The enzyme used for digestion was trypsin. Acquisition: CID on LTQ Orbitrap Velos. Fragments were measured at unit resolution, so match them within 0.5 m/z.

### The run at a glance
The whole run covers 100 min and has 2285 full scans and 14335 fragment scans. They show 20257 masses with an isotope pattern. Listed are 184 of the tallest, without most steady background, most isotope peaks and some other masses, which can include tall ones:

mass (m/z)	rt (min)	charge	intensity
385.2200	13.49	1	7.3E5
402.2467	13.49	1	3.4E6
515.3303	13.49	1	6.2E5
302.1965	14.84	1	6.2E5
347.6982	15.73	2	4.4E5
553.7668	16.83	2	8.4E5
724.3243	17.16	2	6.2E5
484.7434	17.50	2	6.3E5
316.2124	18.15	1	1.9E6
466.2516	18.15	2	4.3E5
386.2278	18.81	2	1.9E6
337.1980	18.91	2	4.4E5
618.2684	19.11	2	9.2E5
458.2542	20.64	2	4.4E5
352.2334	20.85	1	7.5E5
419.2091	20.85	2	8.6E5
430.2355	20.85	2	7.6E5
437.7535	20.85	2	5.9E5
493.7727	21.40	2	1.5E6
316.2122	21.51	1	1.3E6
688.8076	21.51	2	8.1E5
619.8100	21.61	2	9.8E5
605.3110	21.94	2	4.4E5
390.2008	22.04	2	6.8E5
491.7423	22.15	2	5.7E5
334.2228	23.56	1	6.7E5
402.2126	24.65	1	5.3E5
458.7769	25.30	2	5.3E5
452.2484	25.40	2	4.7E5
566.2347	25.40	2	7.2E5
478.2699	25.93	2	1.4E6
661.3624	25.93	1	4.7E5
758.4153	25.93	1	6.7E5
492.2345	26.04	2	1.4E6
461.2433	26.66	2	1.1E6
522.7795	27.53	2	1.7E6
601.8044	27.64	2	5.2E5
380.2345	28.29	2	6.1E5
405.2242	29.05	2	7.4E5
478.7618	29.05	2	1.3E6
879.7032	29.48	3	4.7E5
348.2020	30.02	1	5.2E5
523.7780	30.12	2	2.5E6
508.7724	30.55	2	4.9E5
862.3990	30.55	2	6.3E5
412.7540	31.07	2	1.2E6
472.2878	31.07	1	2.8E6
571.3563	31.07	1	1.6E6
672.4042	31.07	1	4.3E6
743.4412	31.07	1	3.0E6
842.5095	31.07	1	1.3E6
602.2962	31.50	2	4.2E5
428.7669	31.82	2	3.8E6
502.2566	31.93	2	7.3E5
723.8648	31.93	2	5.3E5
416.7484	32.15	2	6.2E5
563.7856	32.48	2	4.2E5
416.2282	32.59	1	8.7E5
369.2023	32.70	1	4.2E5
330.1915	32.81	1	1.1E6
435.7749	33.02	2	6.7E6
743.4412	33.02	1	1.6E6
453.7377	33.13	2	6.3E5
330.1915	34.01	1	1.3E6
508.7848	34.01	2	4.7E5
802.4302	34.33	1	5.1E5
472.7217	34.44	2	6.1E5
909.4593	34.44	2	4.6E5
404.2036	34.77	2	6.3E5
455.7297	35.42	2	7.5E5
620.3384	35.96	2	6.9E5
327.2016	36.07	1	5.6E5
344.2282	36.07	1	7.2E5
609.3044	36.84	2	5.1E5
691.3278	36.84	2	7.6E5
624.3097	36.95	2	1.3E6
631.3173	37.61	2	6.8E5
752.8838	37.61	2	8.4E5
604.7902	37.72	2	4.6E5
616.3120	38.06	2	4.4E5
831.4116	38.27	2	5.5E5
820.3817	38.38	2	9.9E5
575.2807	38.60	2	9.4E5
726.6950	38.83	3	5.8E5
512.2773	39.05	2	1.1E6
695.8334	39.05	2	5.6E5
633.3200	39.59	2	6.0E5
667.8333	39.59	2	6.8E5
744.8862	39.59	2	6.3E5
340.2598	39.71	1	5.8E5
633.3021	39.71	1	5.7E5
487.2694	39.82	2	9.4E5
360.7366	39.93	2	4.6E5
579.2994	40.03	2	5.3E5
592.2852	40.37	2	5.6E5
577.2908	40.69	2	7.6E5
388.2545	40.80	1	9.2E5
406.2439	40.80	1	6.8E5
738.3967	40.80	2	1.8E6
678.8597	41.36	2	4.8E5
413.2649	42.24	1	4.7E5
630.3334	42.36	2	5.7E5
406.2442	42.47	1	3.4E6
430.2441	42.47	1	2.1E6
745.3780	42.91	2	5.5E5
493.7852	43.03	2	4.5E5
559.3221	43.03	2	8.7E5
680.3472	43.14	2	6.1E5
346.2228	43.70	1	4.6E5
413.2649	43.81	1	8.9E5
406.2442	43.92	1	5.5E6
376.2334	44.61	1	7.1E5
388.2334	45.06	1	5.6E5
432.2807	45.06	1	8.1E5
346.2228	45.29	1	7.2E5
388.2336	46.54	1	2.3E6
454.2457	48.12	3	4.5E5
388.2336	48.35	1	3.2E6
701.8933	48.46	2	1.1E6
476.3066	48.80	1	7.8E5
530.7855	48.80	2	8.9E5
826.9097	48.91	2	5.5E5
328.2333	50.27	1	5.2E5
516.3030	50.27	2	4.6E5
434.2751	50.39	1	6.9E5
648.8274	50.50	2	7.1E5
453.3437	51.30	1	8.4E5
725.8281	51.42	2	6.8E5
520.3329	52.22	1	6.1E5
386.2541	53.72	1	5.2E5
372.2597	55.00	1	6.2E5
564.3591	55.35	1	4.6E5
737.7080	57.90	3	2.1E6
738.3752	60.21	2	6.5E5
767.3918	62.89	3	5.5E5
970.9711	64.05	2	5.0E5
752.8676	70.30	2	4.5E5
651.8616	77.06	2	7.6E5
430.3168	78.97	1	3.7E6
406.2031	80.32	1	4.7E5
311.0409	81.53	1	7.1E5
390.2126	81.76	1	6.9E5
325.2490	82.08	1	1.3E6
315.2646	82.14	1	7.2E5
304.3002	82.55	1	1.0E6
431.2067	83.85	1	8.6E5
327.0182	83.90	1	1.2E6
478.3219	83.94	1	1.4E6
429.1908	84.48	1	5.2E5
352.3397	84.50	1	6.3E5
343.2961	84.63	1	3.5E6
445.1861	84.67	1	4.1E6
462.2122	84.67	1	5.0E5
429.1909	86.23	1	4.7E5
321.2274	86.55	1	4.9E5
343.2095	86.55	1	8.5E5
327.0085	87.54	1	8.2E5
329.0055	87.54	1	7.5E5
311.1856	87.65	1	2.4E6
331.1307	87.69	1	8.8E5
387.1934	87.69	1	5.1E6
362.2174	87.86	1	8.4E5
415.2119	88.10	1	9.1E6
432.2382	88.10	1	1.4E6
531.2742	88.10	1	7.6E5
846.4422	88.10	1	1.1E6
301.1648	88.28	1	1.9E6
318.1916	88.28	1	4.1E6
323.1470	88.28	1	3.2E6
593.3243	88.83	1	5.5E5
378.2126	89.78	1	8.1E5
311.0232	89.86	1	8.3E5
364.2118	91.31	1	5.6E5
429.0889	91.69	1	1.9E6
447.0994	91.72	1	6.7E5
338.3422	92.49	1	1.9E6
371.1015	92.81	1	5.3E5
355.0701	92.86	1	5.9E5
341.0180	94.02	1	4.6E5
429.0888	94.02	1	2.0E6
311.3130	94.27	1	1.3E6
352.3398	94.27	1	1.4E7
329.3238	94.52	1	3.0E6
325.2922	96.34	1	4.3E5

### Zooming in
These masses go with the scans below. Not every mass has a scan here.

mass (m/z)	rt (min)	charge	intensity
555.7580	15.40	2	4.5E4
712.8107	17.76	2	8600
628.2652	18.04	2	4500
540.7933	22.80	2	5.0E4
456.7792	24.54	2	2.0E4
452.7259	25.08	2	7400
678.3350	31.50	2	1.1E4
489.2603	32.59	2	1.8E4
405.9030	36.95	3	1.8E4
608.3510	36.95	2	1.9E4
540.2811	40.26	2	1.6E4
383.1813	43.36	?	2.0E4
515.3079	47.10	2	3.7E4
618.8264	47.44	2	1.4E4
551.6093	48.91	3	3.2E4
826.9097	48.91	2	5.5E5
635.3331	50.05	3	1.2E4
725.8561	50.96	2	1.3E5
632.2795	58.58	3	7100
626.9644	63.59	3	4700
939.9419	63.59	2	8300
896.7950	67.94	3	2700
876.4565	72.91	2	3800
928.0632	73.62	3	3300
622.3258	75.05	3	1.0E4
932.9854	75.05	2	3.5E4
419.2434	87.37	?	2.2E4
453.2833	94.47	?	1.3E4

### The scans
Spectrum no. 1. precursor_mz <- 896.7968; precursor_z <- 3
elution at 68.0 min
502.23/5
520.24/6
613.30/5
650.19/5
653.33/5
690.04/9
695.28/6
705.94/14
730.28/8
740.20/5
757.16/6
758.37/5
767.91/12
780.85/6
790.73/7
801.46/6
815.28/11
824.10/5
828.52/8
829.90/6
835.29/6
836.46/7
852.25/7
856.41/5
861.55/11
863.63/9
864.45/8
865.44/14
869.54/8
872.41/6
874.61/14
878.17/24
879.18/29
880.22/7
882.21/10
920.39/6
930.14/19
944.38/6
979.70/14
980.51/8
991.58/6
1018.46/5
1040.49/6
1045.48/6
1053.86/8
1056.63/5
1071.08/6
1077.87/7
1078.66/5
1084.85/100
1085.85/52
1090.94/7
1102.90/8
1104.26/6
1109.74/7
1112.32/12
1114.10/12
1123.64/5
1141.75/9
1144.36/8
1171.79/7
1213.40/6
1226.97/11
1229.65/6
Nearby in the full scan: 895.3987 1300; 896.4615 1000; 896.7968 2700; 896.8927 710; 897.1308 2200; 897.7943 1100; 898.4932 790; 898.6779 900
Assignments: 520.24 (b5); 705.94 (y13++); 730.28 (b7); 815.28 (y15++); 879.18 (y16++); 930.14 (y17++); 979.70 (y18++); 1084.85 (y20++ or y10); 1226.97 (y23++)
Rank 1: SFGDLPIVTEAM(ox)PDNEAILVAANKR selected as M+1 (0.50)

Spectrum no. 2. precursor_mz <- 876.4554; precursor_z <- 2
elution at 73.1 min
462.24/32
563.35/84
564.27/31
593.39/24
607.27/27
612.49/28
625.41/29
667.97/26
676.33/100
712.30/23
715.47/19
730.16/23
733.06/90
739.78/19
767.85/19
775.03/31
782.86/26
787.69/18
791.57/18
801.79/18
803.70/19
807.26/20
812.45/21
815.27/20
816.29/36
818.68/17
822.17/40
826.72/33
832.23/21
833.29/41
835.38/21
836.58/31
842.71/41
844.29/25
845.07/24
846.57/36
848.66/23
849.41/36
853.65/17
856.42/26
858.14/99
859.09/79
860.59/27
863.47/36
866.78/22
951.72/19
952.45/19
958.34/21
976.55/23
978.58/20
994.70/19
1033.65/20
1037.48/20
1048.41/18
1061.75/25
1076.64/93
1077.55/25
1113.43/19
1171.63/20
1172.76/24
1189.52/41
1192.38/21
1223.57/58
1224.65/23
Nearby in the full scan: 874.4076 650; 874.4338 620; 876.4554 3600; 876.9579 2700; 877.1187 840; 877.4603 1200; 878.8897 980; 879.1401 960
Assignments: 462.24 (y4); 563.35 (y5); 564.27 (y5 M+1); 612.49 (y11++); 676.33 (y6 or b5); 733.06 (y13++ or b6); 1076.64 (y10); 1077.55 (y10 M+1); 1171.63 (b10-H2O); 1189.52 (b10); 1223.57 (y11); 1224.65 (y11 M+1)
Rank 1: WTLQM(ox)GFPVITVDTK (0.99)

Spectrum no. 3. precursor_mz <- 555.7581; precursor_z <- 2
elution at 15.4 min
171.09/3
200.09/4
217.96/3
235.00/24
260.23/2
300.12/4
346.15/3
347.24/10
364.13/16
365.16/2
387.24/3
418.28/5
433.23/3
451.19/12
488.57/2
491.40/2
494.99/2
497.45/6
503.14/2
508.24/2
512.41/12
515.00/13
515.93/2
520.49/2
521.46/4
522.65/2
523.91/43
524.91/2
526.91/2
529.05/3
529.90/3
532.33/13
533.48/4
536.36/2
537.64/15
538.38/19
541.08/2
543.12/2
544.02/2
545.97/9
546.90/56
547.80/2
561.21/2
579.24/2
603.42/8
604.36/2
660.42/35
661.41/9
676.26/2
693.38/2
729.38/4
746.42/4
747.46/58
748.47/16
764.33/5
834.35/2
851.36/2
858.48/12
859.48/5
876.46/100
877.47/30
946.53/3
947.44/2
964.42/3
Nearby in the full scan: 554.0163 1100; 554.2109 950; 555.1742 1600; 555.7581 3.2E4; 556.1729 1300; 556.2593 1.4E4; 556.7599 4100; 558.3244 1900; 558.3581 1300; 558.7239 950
Assignments: 235.00 (b2); 260.23 (y2); 346.15 (b3-H2O); 347.24 (y3); 364.13 (b3); 365.16 (b3 M+1); 418.28 (y4); 433.23 (b4-H2O); 451.19 (b4); 508.24 (b5); 512.41 (y10++); 532.33 (y5); 533.48 (y5 M+1); 546.90 (precursor-H2O++); 561.21 (b6-H2O); 579.24 (b6); 603.42 (y6); 604.36 (y6 M+1); 660.42 (y7); 661.41 (y7 M+1); 676.26 (b7-NH3); 729.38 (y8-H2O); 746.42 (b8-H2O); 747.46 (y8); 748.47 (y8 M+1); 764.33 (b8); 834.35 (b9-NH3); 851.36 (b9); 858.48 (y9-H2O); 876.46 (y9); 877.47 (y9 M+1); 946.53 (b10-H2O); 964.42 (b10)
Rank 1: SM(ox)ESGANASLK (0.99)

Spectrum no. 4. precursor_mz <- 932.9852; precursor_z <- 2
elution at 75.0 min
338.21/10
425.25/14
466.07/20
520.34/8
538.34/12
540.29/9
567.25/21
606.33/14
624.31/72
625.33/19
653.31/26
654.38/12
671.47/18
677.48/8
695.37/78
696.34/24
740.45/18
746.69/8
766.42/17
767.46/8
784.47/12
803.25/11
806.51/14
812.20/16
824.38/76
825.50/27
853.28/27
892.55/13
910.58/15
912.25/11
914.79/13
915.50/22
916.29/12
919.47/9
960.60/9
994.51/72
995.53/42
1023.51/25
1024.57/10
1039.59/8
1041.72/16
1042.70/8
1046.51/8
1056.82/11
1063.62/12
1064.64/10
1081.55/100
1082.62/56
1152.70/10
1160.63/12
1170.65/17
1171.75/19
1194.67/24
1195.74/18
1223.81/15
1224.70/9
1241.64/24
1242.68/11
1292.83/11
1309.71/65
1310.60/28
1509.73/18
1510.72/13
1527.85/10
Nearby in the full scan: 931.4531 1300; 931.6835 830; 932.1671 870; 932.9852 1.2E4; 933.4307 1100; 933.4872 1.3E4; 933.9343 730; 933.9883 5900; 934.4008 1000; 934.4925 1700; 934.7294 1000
Assignments: 338.21 (y2 or b3-H2O); 425.25 (b4-H2O); 538.34 (b5-H2O); 567.25 (y4); 606.33 (y5-H2O); 624.31 (y5); 625.33 (y5 M+1); 653.31 (b6-H2O); 654.38 (b6-H2O M+1); 671.47 (b6); 695.37 (y6); 696.34 (y6 M+1); 766.42 (b7-H2O); 784.47 (b7); 812.20 (y15++); 824.38 (y7); 825.50 (y7 M+1); 910.58 (b9-H2O); 919.47 (y8-H2O); 994.51 (y9); 995.53 (y9 M+1); 1023.51 (b10-H2O); 1024.57 (b10-H2O M+1); 1041.72 (b10); 1042.70 (b10 M+1); 1081.55 (y10); 1082.62 (y10 M+1); 1152.70 (b11-H2O); 1170.65 (b11); 1194.67 (y11); 1195.74 (y11 M+1); 1241.64 (b12); 1242.68 (b12 M+1); 1309.71 (y12); 1310.60 (y12 M+1); 1509.73 (y14); 1527.85 (b15)
Rank 1: EIISIDISGLEAGTQYR (0.99)

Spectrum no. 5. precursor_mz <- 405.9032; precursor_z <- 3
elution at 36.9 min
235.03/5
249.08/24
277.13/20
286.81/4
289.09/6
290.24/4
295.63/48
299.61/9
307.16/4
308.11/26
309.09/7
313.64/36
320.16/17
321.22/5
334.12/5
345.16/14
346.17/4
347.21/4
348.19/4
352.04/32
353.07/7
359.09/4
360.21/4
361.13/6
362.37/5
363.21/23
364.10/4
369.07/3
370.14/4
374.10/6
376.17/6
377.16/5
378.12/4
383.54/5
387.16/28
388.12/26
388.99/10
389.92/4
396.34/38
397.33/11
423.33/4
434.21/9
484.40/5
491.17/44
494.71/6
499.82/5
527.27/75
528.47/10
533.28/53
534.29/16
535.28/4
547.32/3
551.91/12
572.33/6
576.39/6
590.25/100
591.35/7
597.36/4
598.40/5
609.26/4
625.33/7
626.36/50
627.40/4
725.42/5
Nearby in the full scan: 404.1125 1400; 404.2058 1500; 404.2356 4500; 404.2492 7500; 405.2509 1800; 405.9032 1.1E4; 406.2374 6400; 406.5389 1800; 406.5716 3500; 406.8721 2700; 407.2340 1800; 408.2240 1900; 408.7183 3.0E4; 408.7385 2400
Assignments: 289.09 (y3); 295.63 (y6++); 313.64 (b6++); 345.16 (y7++); 363.21 (b7++); 387.16 (y4-NH3); 491.17 (y5); 527.27 (b5); 528.47 (b5 M+1); 590.25 (y6); 591.35 (y6 M+1); 626.36 (b6); 627.40 (b6 M+1); 725.42 (b7)
Rank 1: KGIDLVVSDAAK (0.99)

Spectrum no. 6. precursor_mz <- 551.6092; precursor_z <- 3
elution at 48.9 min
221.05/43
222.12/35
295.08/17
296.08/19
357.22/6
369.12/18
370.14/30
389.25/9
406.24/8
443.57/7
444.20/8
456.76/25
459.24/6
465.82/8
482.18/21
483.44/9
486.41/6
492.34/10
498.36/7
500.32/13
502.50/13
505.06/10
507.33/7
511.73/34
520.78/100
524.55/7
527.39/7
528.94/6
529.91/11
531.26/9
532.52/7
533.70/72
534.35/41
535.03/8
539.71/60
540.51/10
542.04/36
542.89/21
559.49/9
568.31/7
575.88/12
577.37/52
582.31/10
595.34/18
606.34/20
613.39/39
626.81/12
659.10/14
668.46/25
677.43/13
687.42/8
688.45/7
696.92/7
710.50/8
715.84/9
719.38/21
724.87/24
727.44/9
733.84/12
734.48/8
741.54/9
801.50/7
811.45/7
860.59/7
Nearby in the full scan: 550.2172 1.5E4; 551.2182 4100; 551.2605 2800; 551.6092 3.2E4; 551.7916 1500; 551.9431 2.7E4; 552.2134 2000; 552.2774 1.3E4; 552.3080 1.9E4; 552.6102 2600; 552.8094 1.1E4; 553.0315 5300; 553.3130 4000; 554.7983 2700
Assignments: 406.24 (y6++); 456.76 (y7++); 482.18 (b5-H2O); 492.34 (y8++); 500.32 (b5); 520.78 (y9++); 527.39 (b11-H2O++); 568.31 (y10-H2O++); 577.37 (y10++); 582.31 (y4); 595.34 (b6-H2O); 613.39 (b6); 626.81 (y11++); 677.43 (y12++); 710.50 (y5); 733.84 (y13++); 741.54 (b8); 811.45 (y6)
Rank 1: GELTVIGATTQDEYR (0.99)

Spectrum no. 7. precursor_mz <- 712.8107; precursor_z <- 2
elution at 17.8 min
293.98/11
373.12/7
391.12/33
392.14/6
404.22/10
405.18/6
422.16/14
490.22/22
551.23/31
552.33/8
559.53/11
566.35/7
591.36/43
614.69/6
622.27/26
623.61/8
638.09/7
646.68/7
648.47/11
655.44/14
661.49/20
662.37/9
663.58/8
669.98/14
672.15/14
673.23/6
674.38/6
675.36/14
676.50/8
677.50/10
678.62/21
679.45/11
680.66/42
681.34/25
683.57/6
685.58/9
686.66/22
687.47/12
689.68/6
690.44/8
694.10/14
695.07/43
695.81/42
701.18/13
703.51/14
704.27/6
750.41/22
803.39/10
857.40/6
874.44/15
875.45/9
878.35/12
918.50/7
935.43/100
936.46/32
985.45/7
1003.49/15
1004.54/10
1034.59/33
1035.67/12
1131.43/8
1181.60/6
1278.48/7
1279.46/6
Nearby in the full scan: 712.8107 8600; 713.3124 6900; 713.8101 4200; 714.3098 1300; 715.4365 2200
Assignments: 373.12 (b3-H2O); 391.12 (b3); 392.14 (b3 M+1); 404.22 (y3-H2O); 422.16 (y3); 490.22 (b4); 551.23 (y4); 552.33 (y4 M+1); 591.36 (y10++); 622.27 (y5); 655.44 (y11++); 675.36 (b6); 676.50 (b6 M+1); 750.41 (y6); 803.39 (b7); 857.40 (b8-NH3); 874.44 (b8); 875.45 (b8 M+1); 878.35 (y7); 918.50 (y8-NH3); 935.43 (y8); 936.46 (y8 M+1); 985.45 (b9-H2O); 1003.49 (b9); 1004.54 (b9 M+1); 1034.59 (y9); 1035.67 (y9 M+1); 1131.43 (b10); 1181.60 (y10); 1278.48 (b11); 1279.46 (b11 M+1)
Rank 1: DQM(ox)VGQQAEQM(ox)K (0.99)

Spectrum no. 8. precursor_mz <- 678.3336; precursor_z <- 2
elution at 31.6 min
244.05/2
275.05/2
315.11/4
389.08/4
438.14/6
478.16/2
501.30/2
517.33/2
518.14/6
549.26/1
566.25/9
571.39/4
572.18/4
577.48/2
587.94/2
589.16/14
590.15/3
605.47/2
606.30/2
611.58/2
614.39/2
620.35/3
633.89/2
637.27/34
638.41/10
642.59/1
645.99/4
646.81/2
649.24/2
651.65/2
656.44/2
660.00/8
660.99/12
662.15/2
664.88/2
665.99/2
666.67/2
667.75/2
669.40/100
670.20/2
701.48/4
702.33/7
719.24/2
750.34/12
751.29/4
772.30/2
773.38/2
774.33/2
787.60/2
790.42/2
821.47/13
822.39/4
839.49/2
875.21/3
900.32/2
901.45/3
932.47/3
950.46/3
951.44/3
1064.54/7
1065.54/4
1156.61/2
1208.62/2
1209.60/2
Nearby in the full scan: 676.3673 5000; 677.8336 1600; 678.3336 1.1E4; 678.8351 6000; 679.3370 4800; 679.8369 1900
Assignments: 389.08 (b3-NH3); 438.14 (y3); 518.14 (b4-NH3); 566.25 (y4); 589.16 (b5-NH3); 590.15 (b5-NH3 M+1); 620.35 (y5-NH3); 637.27 (y5); 638.41 (y5 M+1); 669.40 (precursor-H2O++); 702.33 (b6-NH3); 719.24 (b6); 750.34 (y6); 751.29 (y6 M+1); 821.47 (y7); 822.39 (y7 M+1); 900.32 (b8-H2O); 901.45 (b8-NH3); 932.47 (y8-H2O); 950.46 (y8); 1064.54 (y9); 1065.54 (y9 M+1)
Rank 1: QYNEAIAQYQK (0.99)

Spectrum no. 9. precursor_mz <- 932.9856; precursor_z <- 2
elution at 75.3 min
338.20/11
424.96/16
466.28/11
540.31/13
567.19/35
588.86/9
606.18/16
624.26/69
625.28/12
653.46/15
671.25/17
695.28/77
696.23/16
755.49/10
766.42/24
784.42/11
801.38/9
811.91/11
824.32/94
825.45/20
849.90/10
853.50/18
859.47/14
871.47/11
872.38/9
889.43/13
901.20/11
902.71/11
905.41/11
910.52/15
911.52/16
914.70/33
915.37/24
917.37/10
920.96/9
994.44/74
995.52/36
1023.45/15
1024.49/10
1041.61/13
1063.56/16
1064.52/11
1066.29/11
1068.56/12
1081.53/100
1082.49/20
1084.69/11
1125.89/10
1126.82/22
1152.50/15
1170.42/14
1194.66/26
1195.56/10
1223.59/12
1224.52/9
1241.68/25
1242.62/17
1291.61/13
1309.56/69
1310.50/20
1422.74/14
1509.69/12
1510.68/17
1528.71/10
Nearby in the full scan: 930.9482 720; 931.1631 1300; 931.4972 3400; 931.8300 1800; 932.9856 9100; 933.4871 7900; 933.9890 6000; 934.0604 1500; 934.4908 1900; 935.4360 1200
Same precursor as scan 4 and at about the same time. Recurring here: scan 4's y6, y7, y9, y10, y11, y12, y14 and y15++.
Assignments: 338.20 (b3-H2O or y2); 466.28 (y3); 567.19 (y4); 624.26 (y5); 625.28 (y5 M+1); 671.25 (b6); 695.28 (y6); 696.23 (y6 M+1); 755.49 (y14++); 766.42 (b7-H2O); 784.42 (b7); 811.91 (y15++); 824.32 (y7); 825.45 (y7 M+1); 853.50 (b8-H2O); 871.47 (b8); 910.52 (b9-H2O); 994.44 (y9); 995.52 (y9 M+1); 1023.45 (b10-H2O); 1024.49 (b10-H2O M+1); 1041.61 (b10); 1081.53 (y10); 1082.49 (y10 M+1); 1152.50 (b11-H2O); 1170.42 (b11); 1194.66 (y11); 1195.56 (y11 M+1); 1223.59 (b12-H2O); 1224.52 (b12-H2O M+1); 1241.68 (b12); 1242.62 (b12 M+1); 1291.61 (y12-H2O); 1309.56 (y12); 1310.50 (y12 M+1); 1422.74 (y13); 1509.69 (y14); 1510.68 (b15-NH3)
Rank 1: EIISIDISGLEAGTQYR (0.99)

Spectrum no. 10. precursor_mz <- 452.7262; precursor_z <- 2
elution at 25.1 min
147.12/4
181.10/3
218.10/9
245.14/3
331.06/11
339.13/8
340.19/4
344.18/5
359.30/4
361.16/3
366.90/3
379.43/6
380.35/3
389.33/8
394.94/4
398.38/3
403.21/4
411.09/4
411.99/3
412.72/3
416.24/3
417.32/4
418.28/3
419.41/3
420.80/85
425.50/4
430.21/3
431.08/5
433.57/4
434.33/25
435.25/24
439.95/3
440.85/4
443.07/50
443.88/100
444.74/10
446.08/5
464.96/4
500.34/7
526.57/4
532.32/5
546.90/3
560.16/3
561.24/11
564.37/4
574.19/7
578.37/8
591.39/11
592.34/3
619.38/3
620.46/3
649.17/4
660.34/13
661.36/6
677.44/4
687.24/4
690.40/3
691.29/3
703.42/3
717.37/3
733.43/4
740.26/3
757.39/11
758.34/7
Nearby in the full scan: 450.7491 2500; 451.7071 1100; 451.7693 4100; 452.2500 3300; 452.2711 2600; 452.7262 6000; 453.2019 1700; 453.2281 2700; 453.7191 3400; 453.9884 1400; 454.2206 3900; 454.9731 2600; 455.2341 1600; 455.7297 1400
Assignments: 147.12 (y1); 218.10 (y2); 245.14 (b2); 331.06 (y3 or y6++); 344.18 (b3); 443.88 (precursor-H2O++); 561.24 (y5); 574.19 (b5); 660.34 (y6); 661.36 (y6 M+1); 687.24 (b6); 757.39 (y7); 758.34 (b7)
Rank 1: M(ox)PVDDIAK (0.99)

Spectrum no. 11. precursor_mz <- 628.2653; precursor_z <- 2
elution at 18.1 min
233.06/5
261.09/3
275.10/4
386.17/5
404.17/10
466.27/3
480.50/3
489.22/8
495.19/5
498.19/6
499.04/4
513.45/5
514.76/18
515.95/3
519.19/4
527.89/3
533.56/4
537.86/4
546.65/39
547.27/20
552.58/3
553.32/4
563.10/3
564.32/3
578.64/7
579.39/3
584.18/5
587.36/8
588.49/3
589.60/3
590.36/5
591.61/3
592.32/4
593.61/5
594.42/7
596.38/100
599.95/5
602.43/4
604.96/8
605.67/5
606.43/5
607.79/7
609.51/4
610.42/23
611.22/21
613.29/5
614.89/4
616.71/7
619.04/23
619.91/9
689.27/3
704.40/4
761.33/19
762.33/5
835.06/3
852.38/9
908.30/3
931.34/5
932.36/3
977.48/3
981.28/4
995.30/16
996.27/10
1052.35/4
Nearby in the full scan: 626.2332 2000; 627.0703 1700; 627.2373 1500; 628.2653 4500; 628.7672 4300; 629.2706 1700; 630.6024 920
Assignments: 233.06 (a2); 261.09 (b2); 275.10 (y3); 386.17 (y4-H2O); 404.17 (y4); 489.22 (y10-H2O++); 495.19 (b4); 519.19 (y5); 546.65 (y11++); 590.36 (y6); 619.04 (precursor-H2O++); 704.40 (y7); 761.33 (y8); 762.33 (y8 M+1); 852.38 (b8); 908.30 (y9); 981.28 (b9); 995.30 (y10); 996.27 (y10 M+1); 1052.35 (b10)
Rank 1: YPSM(ox)GNADEAGK (0.99)

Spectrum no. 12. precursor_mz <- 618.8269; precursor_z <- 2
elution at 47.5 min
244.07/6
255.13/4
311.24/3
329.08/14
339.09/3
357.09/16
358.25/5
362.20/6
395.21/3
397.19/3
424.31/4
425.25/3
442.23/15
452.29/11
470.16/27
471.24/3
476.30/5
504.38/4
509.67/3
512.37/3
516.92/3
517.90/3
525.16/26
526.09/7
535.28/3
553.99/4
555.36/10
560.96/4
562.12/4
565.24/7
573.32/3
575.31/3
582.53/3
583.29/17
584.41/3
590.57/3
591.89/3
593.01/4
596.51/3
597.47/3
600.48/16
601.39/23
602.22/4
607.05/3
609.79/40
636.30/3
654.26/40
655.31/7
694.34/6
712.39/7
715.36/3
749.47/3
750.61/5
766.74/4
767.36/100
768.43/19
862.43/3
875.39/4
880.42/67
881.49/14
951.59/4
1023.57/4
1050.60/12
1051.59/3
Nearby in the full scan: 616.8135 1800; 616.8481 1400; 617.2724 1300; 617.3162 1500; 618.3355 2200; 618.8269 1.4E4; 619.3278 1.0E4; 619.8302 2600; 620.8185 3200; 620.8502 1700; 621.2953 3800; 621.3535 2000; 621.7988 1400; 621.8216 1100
Assignments: 244.07 (b3); 329.08 (a4); 339.09 (b4-H2O); 357.09 (b4); 358.25 (b4 M+1); 362.20 (y3); 442.23 (a5); 452.29 (b5-H2O); 470.16 (b5); 471.24 (b5 M+1); 525.16 (y4); 526.09 (y4 M+1); 555.36 (a6); 565.24 (b6-H2O); 583.29 (b6); 584.41 (b6 M+1); 609.79 (precursor-H2O++); 636.30 (y5-H2O); 654.26 (y5); 655.31 (y5 M+1); 694.34 (b7-H2O); 712.39 (b7); 767.36 (y6); 768.43 (y6 M+1); 862.43 (y7-H2O); 875.39 (b8); 880.42 (y7); 881.49 (y7 M+1); 1050.60 (y9); 1051.59 (y9 M+1)
Rank 1: GEGLILEYNTK (0.99)

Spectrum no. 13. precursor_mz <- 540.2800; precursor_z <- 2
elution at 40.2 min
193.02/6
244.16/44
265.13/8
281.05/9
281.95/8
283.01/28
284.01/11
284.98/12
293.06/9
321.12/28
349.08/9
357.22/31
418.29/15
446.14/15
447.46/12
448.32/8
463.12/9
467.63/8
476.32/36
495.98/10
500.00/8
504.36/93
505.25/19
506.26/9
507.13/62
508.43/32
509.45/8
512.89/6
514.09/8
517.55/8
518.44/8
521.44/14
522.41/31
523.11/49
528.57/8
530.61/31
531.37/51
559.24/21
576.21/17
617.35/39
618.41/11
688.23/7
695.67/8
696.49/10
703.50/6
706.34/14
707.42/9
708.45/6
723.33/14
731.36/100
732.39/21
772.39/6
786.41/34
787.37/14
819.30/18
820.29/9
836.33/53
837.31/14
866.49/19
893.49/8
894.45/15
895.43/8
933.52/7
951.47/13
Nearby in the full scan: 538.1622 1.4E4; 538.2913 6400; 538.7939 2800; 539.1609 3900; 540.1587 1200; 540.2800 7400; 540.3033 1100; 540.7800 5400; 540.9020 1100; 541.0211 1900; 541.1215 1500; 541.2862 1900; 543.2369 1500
Assignments: 244.16 (y2); 321.12 (a4); 349.08 (b4); 357.22 (y3); 446.14 (b5-NH3); 463.12 (b5); 476.32 (y8++); 504.36 (y4); 505.25 (y4 M+1); 531.37 (precursor-H2O++); 559.24 (b6-NH3); 576.21 (b6); 617.35 (y5); 618.41 (y5 M+1); 706.34 (b7-NH3); 723.33 (b7); 731.36 (y6); 732.39 (y6 M+1); 819.30 (b8-NH3); 820.29 (b8-NH3 M+1); 836.33 (b8); 837.31 (b8 M+1); 894.45 (y7); 895.43 (y7 M+1); 933.52 (b9); 951.47 (y8)
Rank 1: AGGYNIM(ox)LPK (0.99)

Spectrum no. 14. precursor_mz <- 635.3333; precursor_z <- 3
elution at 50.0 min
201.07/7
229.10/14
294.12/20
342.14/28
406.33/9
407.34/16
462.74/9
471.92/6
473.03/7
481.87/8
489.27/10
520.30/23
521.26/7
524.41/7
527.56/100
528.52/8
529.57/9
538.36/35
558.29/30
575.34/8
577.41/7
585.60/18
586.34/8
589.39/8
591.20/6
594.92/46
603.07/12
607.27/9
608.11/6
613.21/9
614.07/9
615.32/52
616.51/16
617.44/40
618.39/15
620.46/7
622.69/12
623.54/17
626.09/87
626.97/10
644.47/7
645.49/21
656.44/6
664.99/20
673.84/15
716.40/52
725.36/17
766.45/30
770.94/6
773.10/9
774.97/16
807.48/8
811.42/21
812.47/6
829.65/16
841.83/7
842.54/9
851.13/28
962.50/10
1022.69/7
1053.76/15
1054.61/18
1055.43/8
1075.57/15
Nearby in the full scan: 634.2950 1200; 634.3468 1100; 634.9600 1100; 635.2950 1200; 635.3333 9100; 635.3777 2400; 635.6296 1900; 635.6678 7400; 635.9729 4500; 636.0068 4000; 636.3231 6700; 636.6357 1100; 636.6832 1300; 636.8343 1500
Assignments: 471.92 (y10++); 481.87 (b9++); 538.36 (b10++); 558.29 (y6); 594.92 (b11++); 615.32 (y7); 616.51 (y7 M+1); 617.44 (y13++); 645.49 (b12++); 664.99 (b13-H2O++); 673.84 (b13++); 716.40 (y8); 773.10 (b15++); 851.13 (b17++); 962.50 (b9); 1075.57 (b10)
Rank 1: DSNRPTGSFLLTGPTGVGK (0.99)

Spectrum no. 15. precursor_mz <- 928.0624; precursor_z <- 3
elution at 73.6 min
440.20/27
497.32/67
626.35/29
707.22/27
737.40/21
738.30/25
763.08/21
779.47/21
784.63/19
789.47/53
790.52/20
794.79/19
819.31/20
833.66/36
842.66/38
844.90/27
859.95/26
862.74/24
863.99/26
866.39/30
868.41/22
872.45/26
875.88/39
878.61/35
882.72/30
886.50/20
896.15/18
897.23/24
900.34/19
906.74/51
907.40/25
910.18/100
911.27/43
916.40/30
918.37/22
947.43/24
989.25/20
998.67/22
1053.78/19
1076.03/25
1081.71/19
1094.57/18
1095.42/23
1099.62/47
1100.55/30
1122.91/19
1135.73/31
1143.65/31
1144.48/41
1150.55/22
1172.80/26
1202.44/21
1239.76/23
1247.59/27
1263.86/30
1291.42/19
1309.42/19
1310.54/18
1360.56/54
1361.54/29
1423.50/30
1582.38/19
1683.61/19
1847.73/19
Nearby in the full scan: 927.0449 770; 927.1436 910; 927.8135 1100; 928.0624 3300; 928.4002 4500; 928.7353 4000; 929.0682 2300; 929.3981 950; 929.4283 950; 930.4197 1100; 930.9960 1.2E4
Assignments: 440.20 (y4); 497.32 (y5); 626.35 (y6); 737.40 (y12++); 789.47 (y7); 790.52 (y7 M+1); 833.66 (b13-H2O++); 842.66 (b13++); 844.90 (y14++); 918.37 (y15++ or y8-H2O); 947.43 (b7); 1094.57 (b8); 1099.62 (y9); 1100.55 (y9 M+1); 1143.65 (b17++); 1291.42 (b10-H2O); 1309.42 (b10); 1310.54 (b10 M+1); 1360.56 (y11); 1361.54 (y11 M+1); 1683.61 (b13)
Rank 1: QEYM(ox)TDYFSQINFYM(ox)YEGPAPR (0.90)

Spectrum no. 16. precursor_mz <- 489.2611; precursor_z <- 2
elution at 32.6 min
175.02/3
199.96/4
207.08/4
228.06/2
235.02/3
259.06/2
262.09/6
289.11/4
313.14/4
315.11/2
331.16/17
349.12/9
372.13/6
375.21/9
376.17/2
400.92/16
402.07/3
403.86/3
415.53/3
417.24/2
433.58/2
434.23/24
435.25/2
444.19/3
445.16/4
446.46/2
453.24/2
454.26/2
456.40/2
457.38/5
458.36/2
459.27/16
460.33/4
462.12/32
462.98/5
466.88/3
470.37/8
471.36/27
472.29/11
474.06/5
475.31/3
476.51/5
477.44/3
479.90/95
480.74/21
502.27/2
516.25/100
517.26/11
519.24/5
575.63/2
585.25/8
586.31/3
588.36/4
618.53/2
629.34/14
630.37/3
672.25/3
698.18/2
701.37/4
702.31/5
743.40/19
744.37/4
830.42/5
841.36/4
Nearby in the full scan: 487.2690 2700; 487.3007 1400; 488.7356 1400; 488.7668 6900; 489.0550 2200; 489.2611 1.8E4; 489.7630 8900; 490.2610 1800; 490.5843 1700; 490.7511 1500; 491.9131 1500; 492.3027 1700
Assignments: 175.02 (y1); 207.08 (a2); 235.02 (b2); 289.11 (y2); 331.16 (b3-H2O); 349.12 (b3); 434.23 (a4); 444.19 (b4-H2O); 445.16 (b4-NH3); 459.27 (y4); 460.33 (y4 M+1); 462.12 (b4); 462.98 (b4 M+1); 479.90 (precursor-H2O++); 502.27 (b5-NH3); 516.25 (y5); 517.26 (y5 M+1); 519.24 (b5); 629.34 (y6); 630.37 (y6 M+1); 672.25 (b7-NH3); 743.40 (y7); 744.37 (y7 M+1); 830.42 (y8)
Rank 1: FSNIGGLNR (0.99)

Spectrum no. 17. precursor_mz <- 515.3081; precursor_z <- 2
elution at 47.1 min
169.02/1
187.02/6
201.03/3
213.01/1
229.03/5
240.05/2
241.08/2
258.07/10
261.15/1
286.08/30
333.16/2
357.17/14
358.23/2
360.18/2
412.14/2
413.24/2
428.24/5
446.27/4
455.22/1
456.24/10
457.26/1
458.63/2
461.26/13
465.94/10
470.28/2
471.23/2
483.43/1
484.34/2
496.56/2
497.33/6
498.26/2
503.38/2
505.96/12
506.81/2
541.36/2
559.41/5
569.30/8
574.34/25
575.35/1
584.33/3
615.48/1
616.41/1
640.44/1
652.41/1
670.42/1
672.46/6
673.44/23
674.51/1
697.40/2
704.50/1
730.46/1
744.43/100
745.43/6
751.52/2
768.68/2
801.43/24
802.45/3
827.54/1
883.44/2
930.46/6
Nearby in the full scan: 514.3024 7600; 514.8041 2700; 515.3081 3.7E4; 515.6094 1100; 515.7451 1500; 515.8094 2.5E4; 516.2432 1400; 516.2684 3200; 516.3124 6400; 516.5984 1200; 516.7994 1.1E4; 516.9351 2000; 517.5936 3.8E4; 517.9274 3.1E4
Assignments: 258.07 (a2); 261.15 (y2); 286.08 (b2); 357.17 (b3); 358.23 (b3 M+1); 360.18 (y3); 428.24 (a4); 456.24 (b4); 457.26 (b4 M+1); 461.26 (y4); 465.94 (y8++); 505.96 (precursor-H2O++); 569.30 (b5); 574.34 (y5); 575.35 (y5 M+1); 673.44 (y6); 674.51 (y6 M+1); 744.43 (y7); 745.43 (y7 M+1); 751.52 (b7-H2O); 930.46 (y8)
Rank 1: VWAVITVNK (0.99)

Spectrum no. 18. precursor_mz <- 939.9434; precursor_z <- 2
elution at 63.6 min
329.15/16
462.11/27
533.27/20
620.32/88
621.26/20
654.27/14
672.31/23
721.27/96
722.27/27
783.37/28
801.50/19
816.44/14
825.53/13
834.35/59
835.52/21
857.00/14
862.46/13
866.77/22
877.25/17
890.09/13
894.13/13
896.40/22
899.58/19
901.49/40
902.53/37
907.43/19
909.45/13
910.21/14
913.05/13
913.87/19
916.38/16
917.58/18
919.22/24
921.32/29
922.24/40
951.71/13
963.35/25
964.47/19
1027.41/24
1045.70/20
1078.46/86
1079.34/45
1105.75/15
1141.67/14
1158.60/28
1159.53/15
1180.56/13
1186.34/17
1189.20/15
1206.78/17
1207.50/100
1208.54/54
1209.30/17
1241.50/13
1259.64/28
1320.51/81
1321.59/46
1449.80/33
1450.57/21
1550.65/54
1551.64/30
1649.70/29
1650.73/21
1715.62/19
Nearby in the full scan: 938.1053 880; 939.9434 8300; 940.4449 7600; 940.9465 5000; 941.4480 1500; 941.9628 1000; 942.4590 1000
Assignments: 329.15 (b3); 462.11 (y4); 533.27 (y5); 620.32 (y6); 621.26 (y6 M+1); 654.27 (b6-H2O); 672.31 (b6); 721.27 (y7); 722.27 (y7 M+1); 783.37 (b7-H2O); 801.50 (b7); 816.44 (y8-H2O or y15-H2O++); 825.53 (y15++); 834.35 (y8); 835.52 (y8 M+1); 916.38 (b8); 963.35 (y9); 964.47 (y9 M+1); 1027.41 (b9-H2O); 1078.46 (y10); 1079.34 (y10 M+1); 1158.60 (b10); 1159.53 (b10 M+1); 1207.50 (y11); 1208.54 (y11 M+1); 1241.50 (b11-H2O); 1259.64 (b11); 1320.51 (y12); 1321.59 (y12 M+1); 1449.80 (y13); 1550.65 (y14); 1551.64 (y14 M+1); 1649.70 (y15); 1650.73 (y15 M+1); 1715.62 (b16-NH3)
Rank 1: TQVTELEDELTSAEDAK (0.99)

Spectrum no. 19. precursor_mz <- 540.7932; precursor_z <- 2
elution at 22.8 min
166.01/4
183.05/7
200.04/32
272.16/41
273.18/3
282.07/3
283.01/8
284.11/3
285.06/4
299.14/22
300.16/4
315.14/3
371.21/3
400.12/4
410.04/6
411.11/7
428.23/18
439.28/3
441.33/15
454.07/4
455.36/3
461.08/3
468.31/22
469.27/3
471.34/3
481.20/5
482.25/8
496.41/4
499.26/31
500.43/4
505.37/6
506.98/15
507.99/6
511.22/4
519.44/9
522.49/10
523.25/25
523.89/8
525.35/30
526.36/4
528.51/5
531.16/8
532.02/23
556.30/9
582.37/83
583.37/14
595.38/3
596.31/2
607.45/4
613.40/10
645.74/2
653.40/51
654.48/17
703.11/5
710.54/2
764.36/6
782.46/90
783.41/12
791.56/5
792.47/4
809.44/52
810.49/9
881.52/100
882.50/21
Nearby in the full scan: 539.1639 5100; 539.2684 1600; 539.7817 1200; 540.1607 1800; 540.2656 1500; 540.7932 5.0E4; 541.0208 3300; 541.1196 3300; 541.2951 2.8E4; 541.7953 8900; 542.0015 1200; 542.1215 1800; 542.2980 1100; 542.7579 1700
Assignments: 183.05 (b2-NH3); 200.04 (b2); 272.16 (y2); 282.07 (b3-NH3); 299.14 (b3); 371.21 (y3); 411.11 (b4-NH3); 428.23 (b4); 441.33 (y9++); 468.31 (y4); 469.27 (y4 M+1); 481.20 (b5-H2O); 482.25 (b5-NH3); 499.26 (b5); 500.43 (b5 M+1); 505.37 (y10++); 525.35 (y5); 526.36 (y5 M+1); 532.02 (precursor-H2O++); 556.30 (b6); 582.37 (y6); 583.37 (y6 M+1); 595.38 (b7-H2O); 613.40 (b7); 653.40 (y7); 654.48 (y7 M+1); 764.36 (y8-H2O); 782.46 (y8); 783.41 (y8 M+1); 809.44 (b9); 810.49 (b9 M+1); 881.52 (y9); 882.50 (y9 M+1)
Rank 1: AQVEAGGPVPR (0.99)

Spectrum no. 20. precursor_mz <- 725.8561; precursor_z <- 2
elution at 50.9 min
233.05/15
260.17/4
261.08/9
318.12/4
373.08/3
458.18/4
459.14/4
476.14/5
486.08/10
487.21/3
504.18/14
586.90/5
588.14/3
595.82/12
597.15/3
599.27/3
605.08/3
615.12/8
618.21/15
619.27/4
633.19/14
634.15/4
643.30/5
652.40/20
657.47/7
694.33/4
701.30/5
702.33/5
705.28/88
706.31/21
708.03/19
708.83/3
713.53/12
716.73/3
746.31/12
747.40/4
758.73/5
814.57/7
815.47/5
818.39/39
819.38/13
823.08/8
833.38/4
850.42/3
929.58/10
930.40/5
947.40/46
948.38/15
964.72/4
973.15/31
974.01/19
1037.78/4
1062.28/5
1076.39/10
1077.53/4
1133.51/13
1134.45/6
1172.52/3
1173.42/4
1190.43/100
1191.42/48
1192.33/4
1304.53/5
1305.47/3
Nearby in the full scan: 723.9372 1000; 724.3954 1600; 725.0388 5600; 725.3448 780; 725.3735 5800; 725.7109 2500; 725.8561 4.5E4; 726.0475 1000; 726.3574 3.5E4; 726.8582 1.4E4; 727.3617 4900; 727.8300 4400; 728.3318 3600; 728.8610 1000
Assignments: 233.05 (a2); 260.17 (y2); 261.08 (b2); 318.12 (b3); 476.14 (a5); 486.08 (b5-H2O); 504.18 (b5 or y4); 595.82 (y11++); 615.12 (b6-H2O); 618.21 (y5); 619.27 (y5 M+1); 633.19 (b6); 634.15 (b6 M+1); 652.40 (y12++); 705.28 (y6); 706.31 (y6 M+1); 716.73 (precursor-H2O++); 746.31 (b7); 747.40 (b7 M+1); 818.39 (y7); 819.38 (y7 M+1); 833.38 (b8); 947.40 (y8); 948.38 (y8 M+1); 1062.28 (b10); 1076.39 (y9); 1077.53 (y9 M+1); 1133.51 (y10); 1134.45 (y10 M+1); 1172.52 (y11-H2O); 1190.43 (y11); 1304.53 (b12); 1305.47 (b12 M+1)
Rank 1: FLGGEEISNDELK (0.99)

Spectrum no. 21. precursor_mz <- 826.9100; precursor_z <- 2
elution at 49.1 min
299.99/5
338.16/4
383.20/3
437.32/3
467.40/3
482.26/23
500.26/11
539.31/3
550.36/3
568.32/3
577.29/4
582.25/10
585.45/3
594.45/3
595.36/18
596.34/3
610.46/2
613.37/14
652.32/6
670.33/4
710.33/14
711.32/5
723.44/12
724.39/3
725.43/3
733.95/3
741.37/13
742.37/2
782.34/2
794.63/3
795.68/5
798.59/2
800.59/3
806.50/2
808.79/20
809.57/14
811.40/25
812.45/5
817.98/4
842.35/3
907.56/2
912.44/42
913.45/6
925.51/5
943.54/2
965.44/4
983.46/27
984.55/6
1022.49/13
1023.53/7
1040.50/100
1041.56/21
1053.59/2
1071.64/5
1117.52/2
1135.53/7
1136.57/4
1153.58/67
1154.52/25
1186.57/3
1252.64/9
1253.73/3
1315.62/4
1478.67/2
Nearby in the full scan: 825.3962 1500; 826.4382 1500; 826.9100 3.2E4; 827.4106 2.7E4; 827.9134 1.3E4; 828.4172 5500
The same neutral mass as scan 6, in a different charge state and at about the same time. The peaks in common include that scan's b5, b6, b8, y4, y5, y6, y10++ and y13++.
Assignments: 338.16 (y2); 383.20 (b4-H2O); 482.26 (b5-H2O); 500.26 (b5); 577.29 (y10++); 582.25 (y4); 585.45 (a6); 595.36 (b6-H2O); 613.37 (b6); 652.32 (b7-H2O); 670.33 (b7); 710.33 (y5); 711.32 (y5 M+1); 723.44 (b8-H2O); 724.39 (b8-H2O M+1); 733.95 (y13++); 741.37 (b8); 742.37 (b8 M+1); 798.59 (y14++); 811.40 (y6); 812.45 (y6 M+1); 817.98 (precursor-H2O++); 842.35 (b9); 912.44 (y7); 913.45 (y7 M+1); 925.51 (b10-H2O); 943.54 (b10); 965.44 (y8-H2O); 983.46 (y8); 984.55 (y8 M+1); 1022.49 (y9-H2O); 1040.50 (y9); 1041.56 (y9 M+1); 1053.59 (b11-H2O); 1071.64 (b11); 1135.53 (y10-H2O); 1153.58 (y10); 1154.52 (y10 M+1); 1186.57 (b12); 1252.64 (y11); 1253.73 (y11 M+1); 1315.62 (b13); 1478.67 (b14)
Rank 1: GELTVIGATTQDEYR (0.99)

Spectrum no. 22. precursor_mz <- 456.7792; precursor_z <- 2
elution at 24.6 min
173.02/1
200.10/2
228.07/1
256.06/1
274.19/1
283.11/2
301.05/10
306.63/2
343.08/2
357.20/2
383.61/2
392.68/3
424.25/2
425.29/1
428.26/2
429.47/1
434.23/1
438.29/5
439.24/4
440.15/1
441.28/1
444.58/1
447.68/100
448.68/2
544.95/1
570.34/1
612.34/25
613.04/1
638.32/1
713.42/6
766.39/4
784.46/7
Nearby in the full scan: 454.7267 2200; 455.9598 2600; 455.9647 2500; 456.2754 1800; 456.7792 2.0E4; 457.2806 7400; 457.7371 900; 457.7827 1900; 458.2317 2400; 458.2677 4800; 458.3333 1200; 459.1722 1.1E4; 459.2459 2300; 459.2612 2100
Assignments: none made
Rank 1: unknown

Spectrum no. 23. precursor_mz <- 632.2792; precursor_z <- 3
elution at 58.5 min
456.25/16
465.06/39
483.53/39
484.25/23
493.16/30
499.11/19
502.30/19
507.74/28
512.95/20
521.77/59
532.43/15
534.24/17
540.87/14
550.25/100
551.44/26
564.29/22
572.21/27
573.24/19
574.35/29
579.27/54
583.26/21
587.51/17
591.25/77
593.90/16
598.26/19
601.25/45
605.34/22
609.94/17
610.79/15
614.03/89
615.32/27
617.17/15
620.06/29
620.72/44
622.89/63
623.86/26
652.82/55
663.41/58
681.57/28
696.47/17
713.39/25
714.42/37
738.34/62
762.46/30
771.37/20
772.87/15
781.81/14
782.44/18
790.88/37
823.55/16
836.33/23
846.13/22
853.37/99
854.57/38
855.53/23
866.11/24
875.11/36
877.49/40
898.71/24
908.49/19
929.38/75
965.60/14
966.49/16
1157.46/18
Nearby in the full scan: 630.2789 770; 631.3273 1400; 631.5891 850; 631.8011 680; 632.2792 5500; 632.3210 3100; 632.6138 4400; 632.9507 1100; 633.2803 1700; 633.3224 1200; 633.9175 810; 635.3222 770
Assignments: 465.06 (b8++); 483.53 (y8++); 499.11 (b4); 512.95 (b9-H2O++); 521.77 (b9++); 534.24 (y4); 579.27 (b10++); 591.25 (y5); 598.26 (b5); 652.82 (b11++); 681.57 (b12++); 713.39 (b6); 738.34 (y6); 781.81 (b14++); 836.33 (y7-NH3); 853.37 (y7); 875.11 (b15++); 929.38 (b8); 966.49 (y8); 1157.46 (b10)
Rank 1: DHM(ox)VVDSELDFGNSWK (0.98)

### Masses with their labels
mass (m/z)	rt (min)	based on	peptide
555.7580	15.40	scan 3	SM(ox)ESGANASLK
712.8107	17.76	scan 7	DQM(ox)VGQQAEQM(ox)K
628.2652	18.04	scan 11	YPSM(ox)GNADEAGK
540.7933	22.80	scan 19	AQVEAGGPVPR
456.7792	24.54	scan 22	unlabelled
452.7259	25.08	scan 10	M(ox)PVDDIAK
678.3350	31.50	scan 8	QYNEAIAQYQK
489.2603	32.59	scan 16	FSNIGGLNR
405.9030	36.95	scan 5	KGIDLVVSDAAK
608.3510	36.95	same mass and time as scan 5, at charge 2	KGIDLVVSDAAK
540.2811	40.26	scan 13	AGGYNIM(ox)LPK
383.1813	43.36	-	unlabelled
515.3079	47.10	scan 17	VWAVITVNK
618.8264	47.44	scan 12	GEGLILEYNTK
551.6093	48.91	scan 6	GELTVIGATTQDEYR
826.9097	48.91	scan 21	GELTVIGATTQDEYR
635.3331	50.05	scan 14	DSNRPTGSFLLTGPTGVGK
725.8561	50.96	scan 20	FLGGEEISNDELK
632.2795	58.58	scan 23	DHM(ox)VVDSELDFGNSWK
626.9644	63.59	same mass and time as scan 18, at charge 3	TQVTELEDELTSAEDAK
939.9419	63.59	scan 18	TQVTELEDELTSAEDAK
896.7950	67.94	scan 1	SFGDLPIVTEAM(ox)PDNEAILVAANKR selected as M+1 (only a guess)
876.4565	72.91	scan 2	WTLQM(ox)GFPVITVDTK
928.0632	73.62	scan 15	QEYM(ox)TDYFSQINFYM(ox)YEGPAPR
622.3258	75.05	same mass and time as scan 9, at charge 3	EIISIDISGLEAGTQYR
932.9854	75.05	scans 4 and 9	EIISIDISGLEAGTQYR
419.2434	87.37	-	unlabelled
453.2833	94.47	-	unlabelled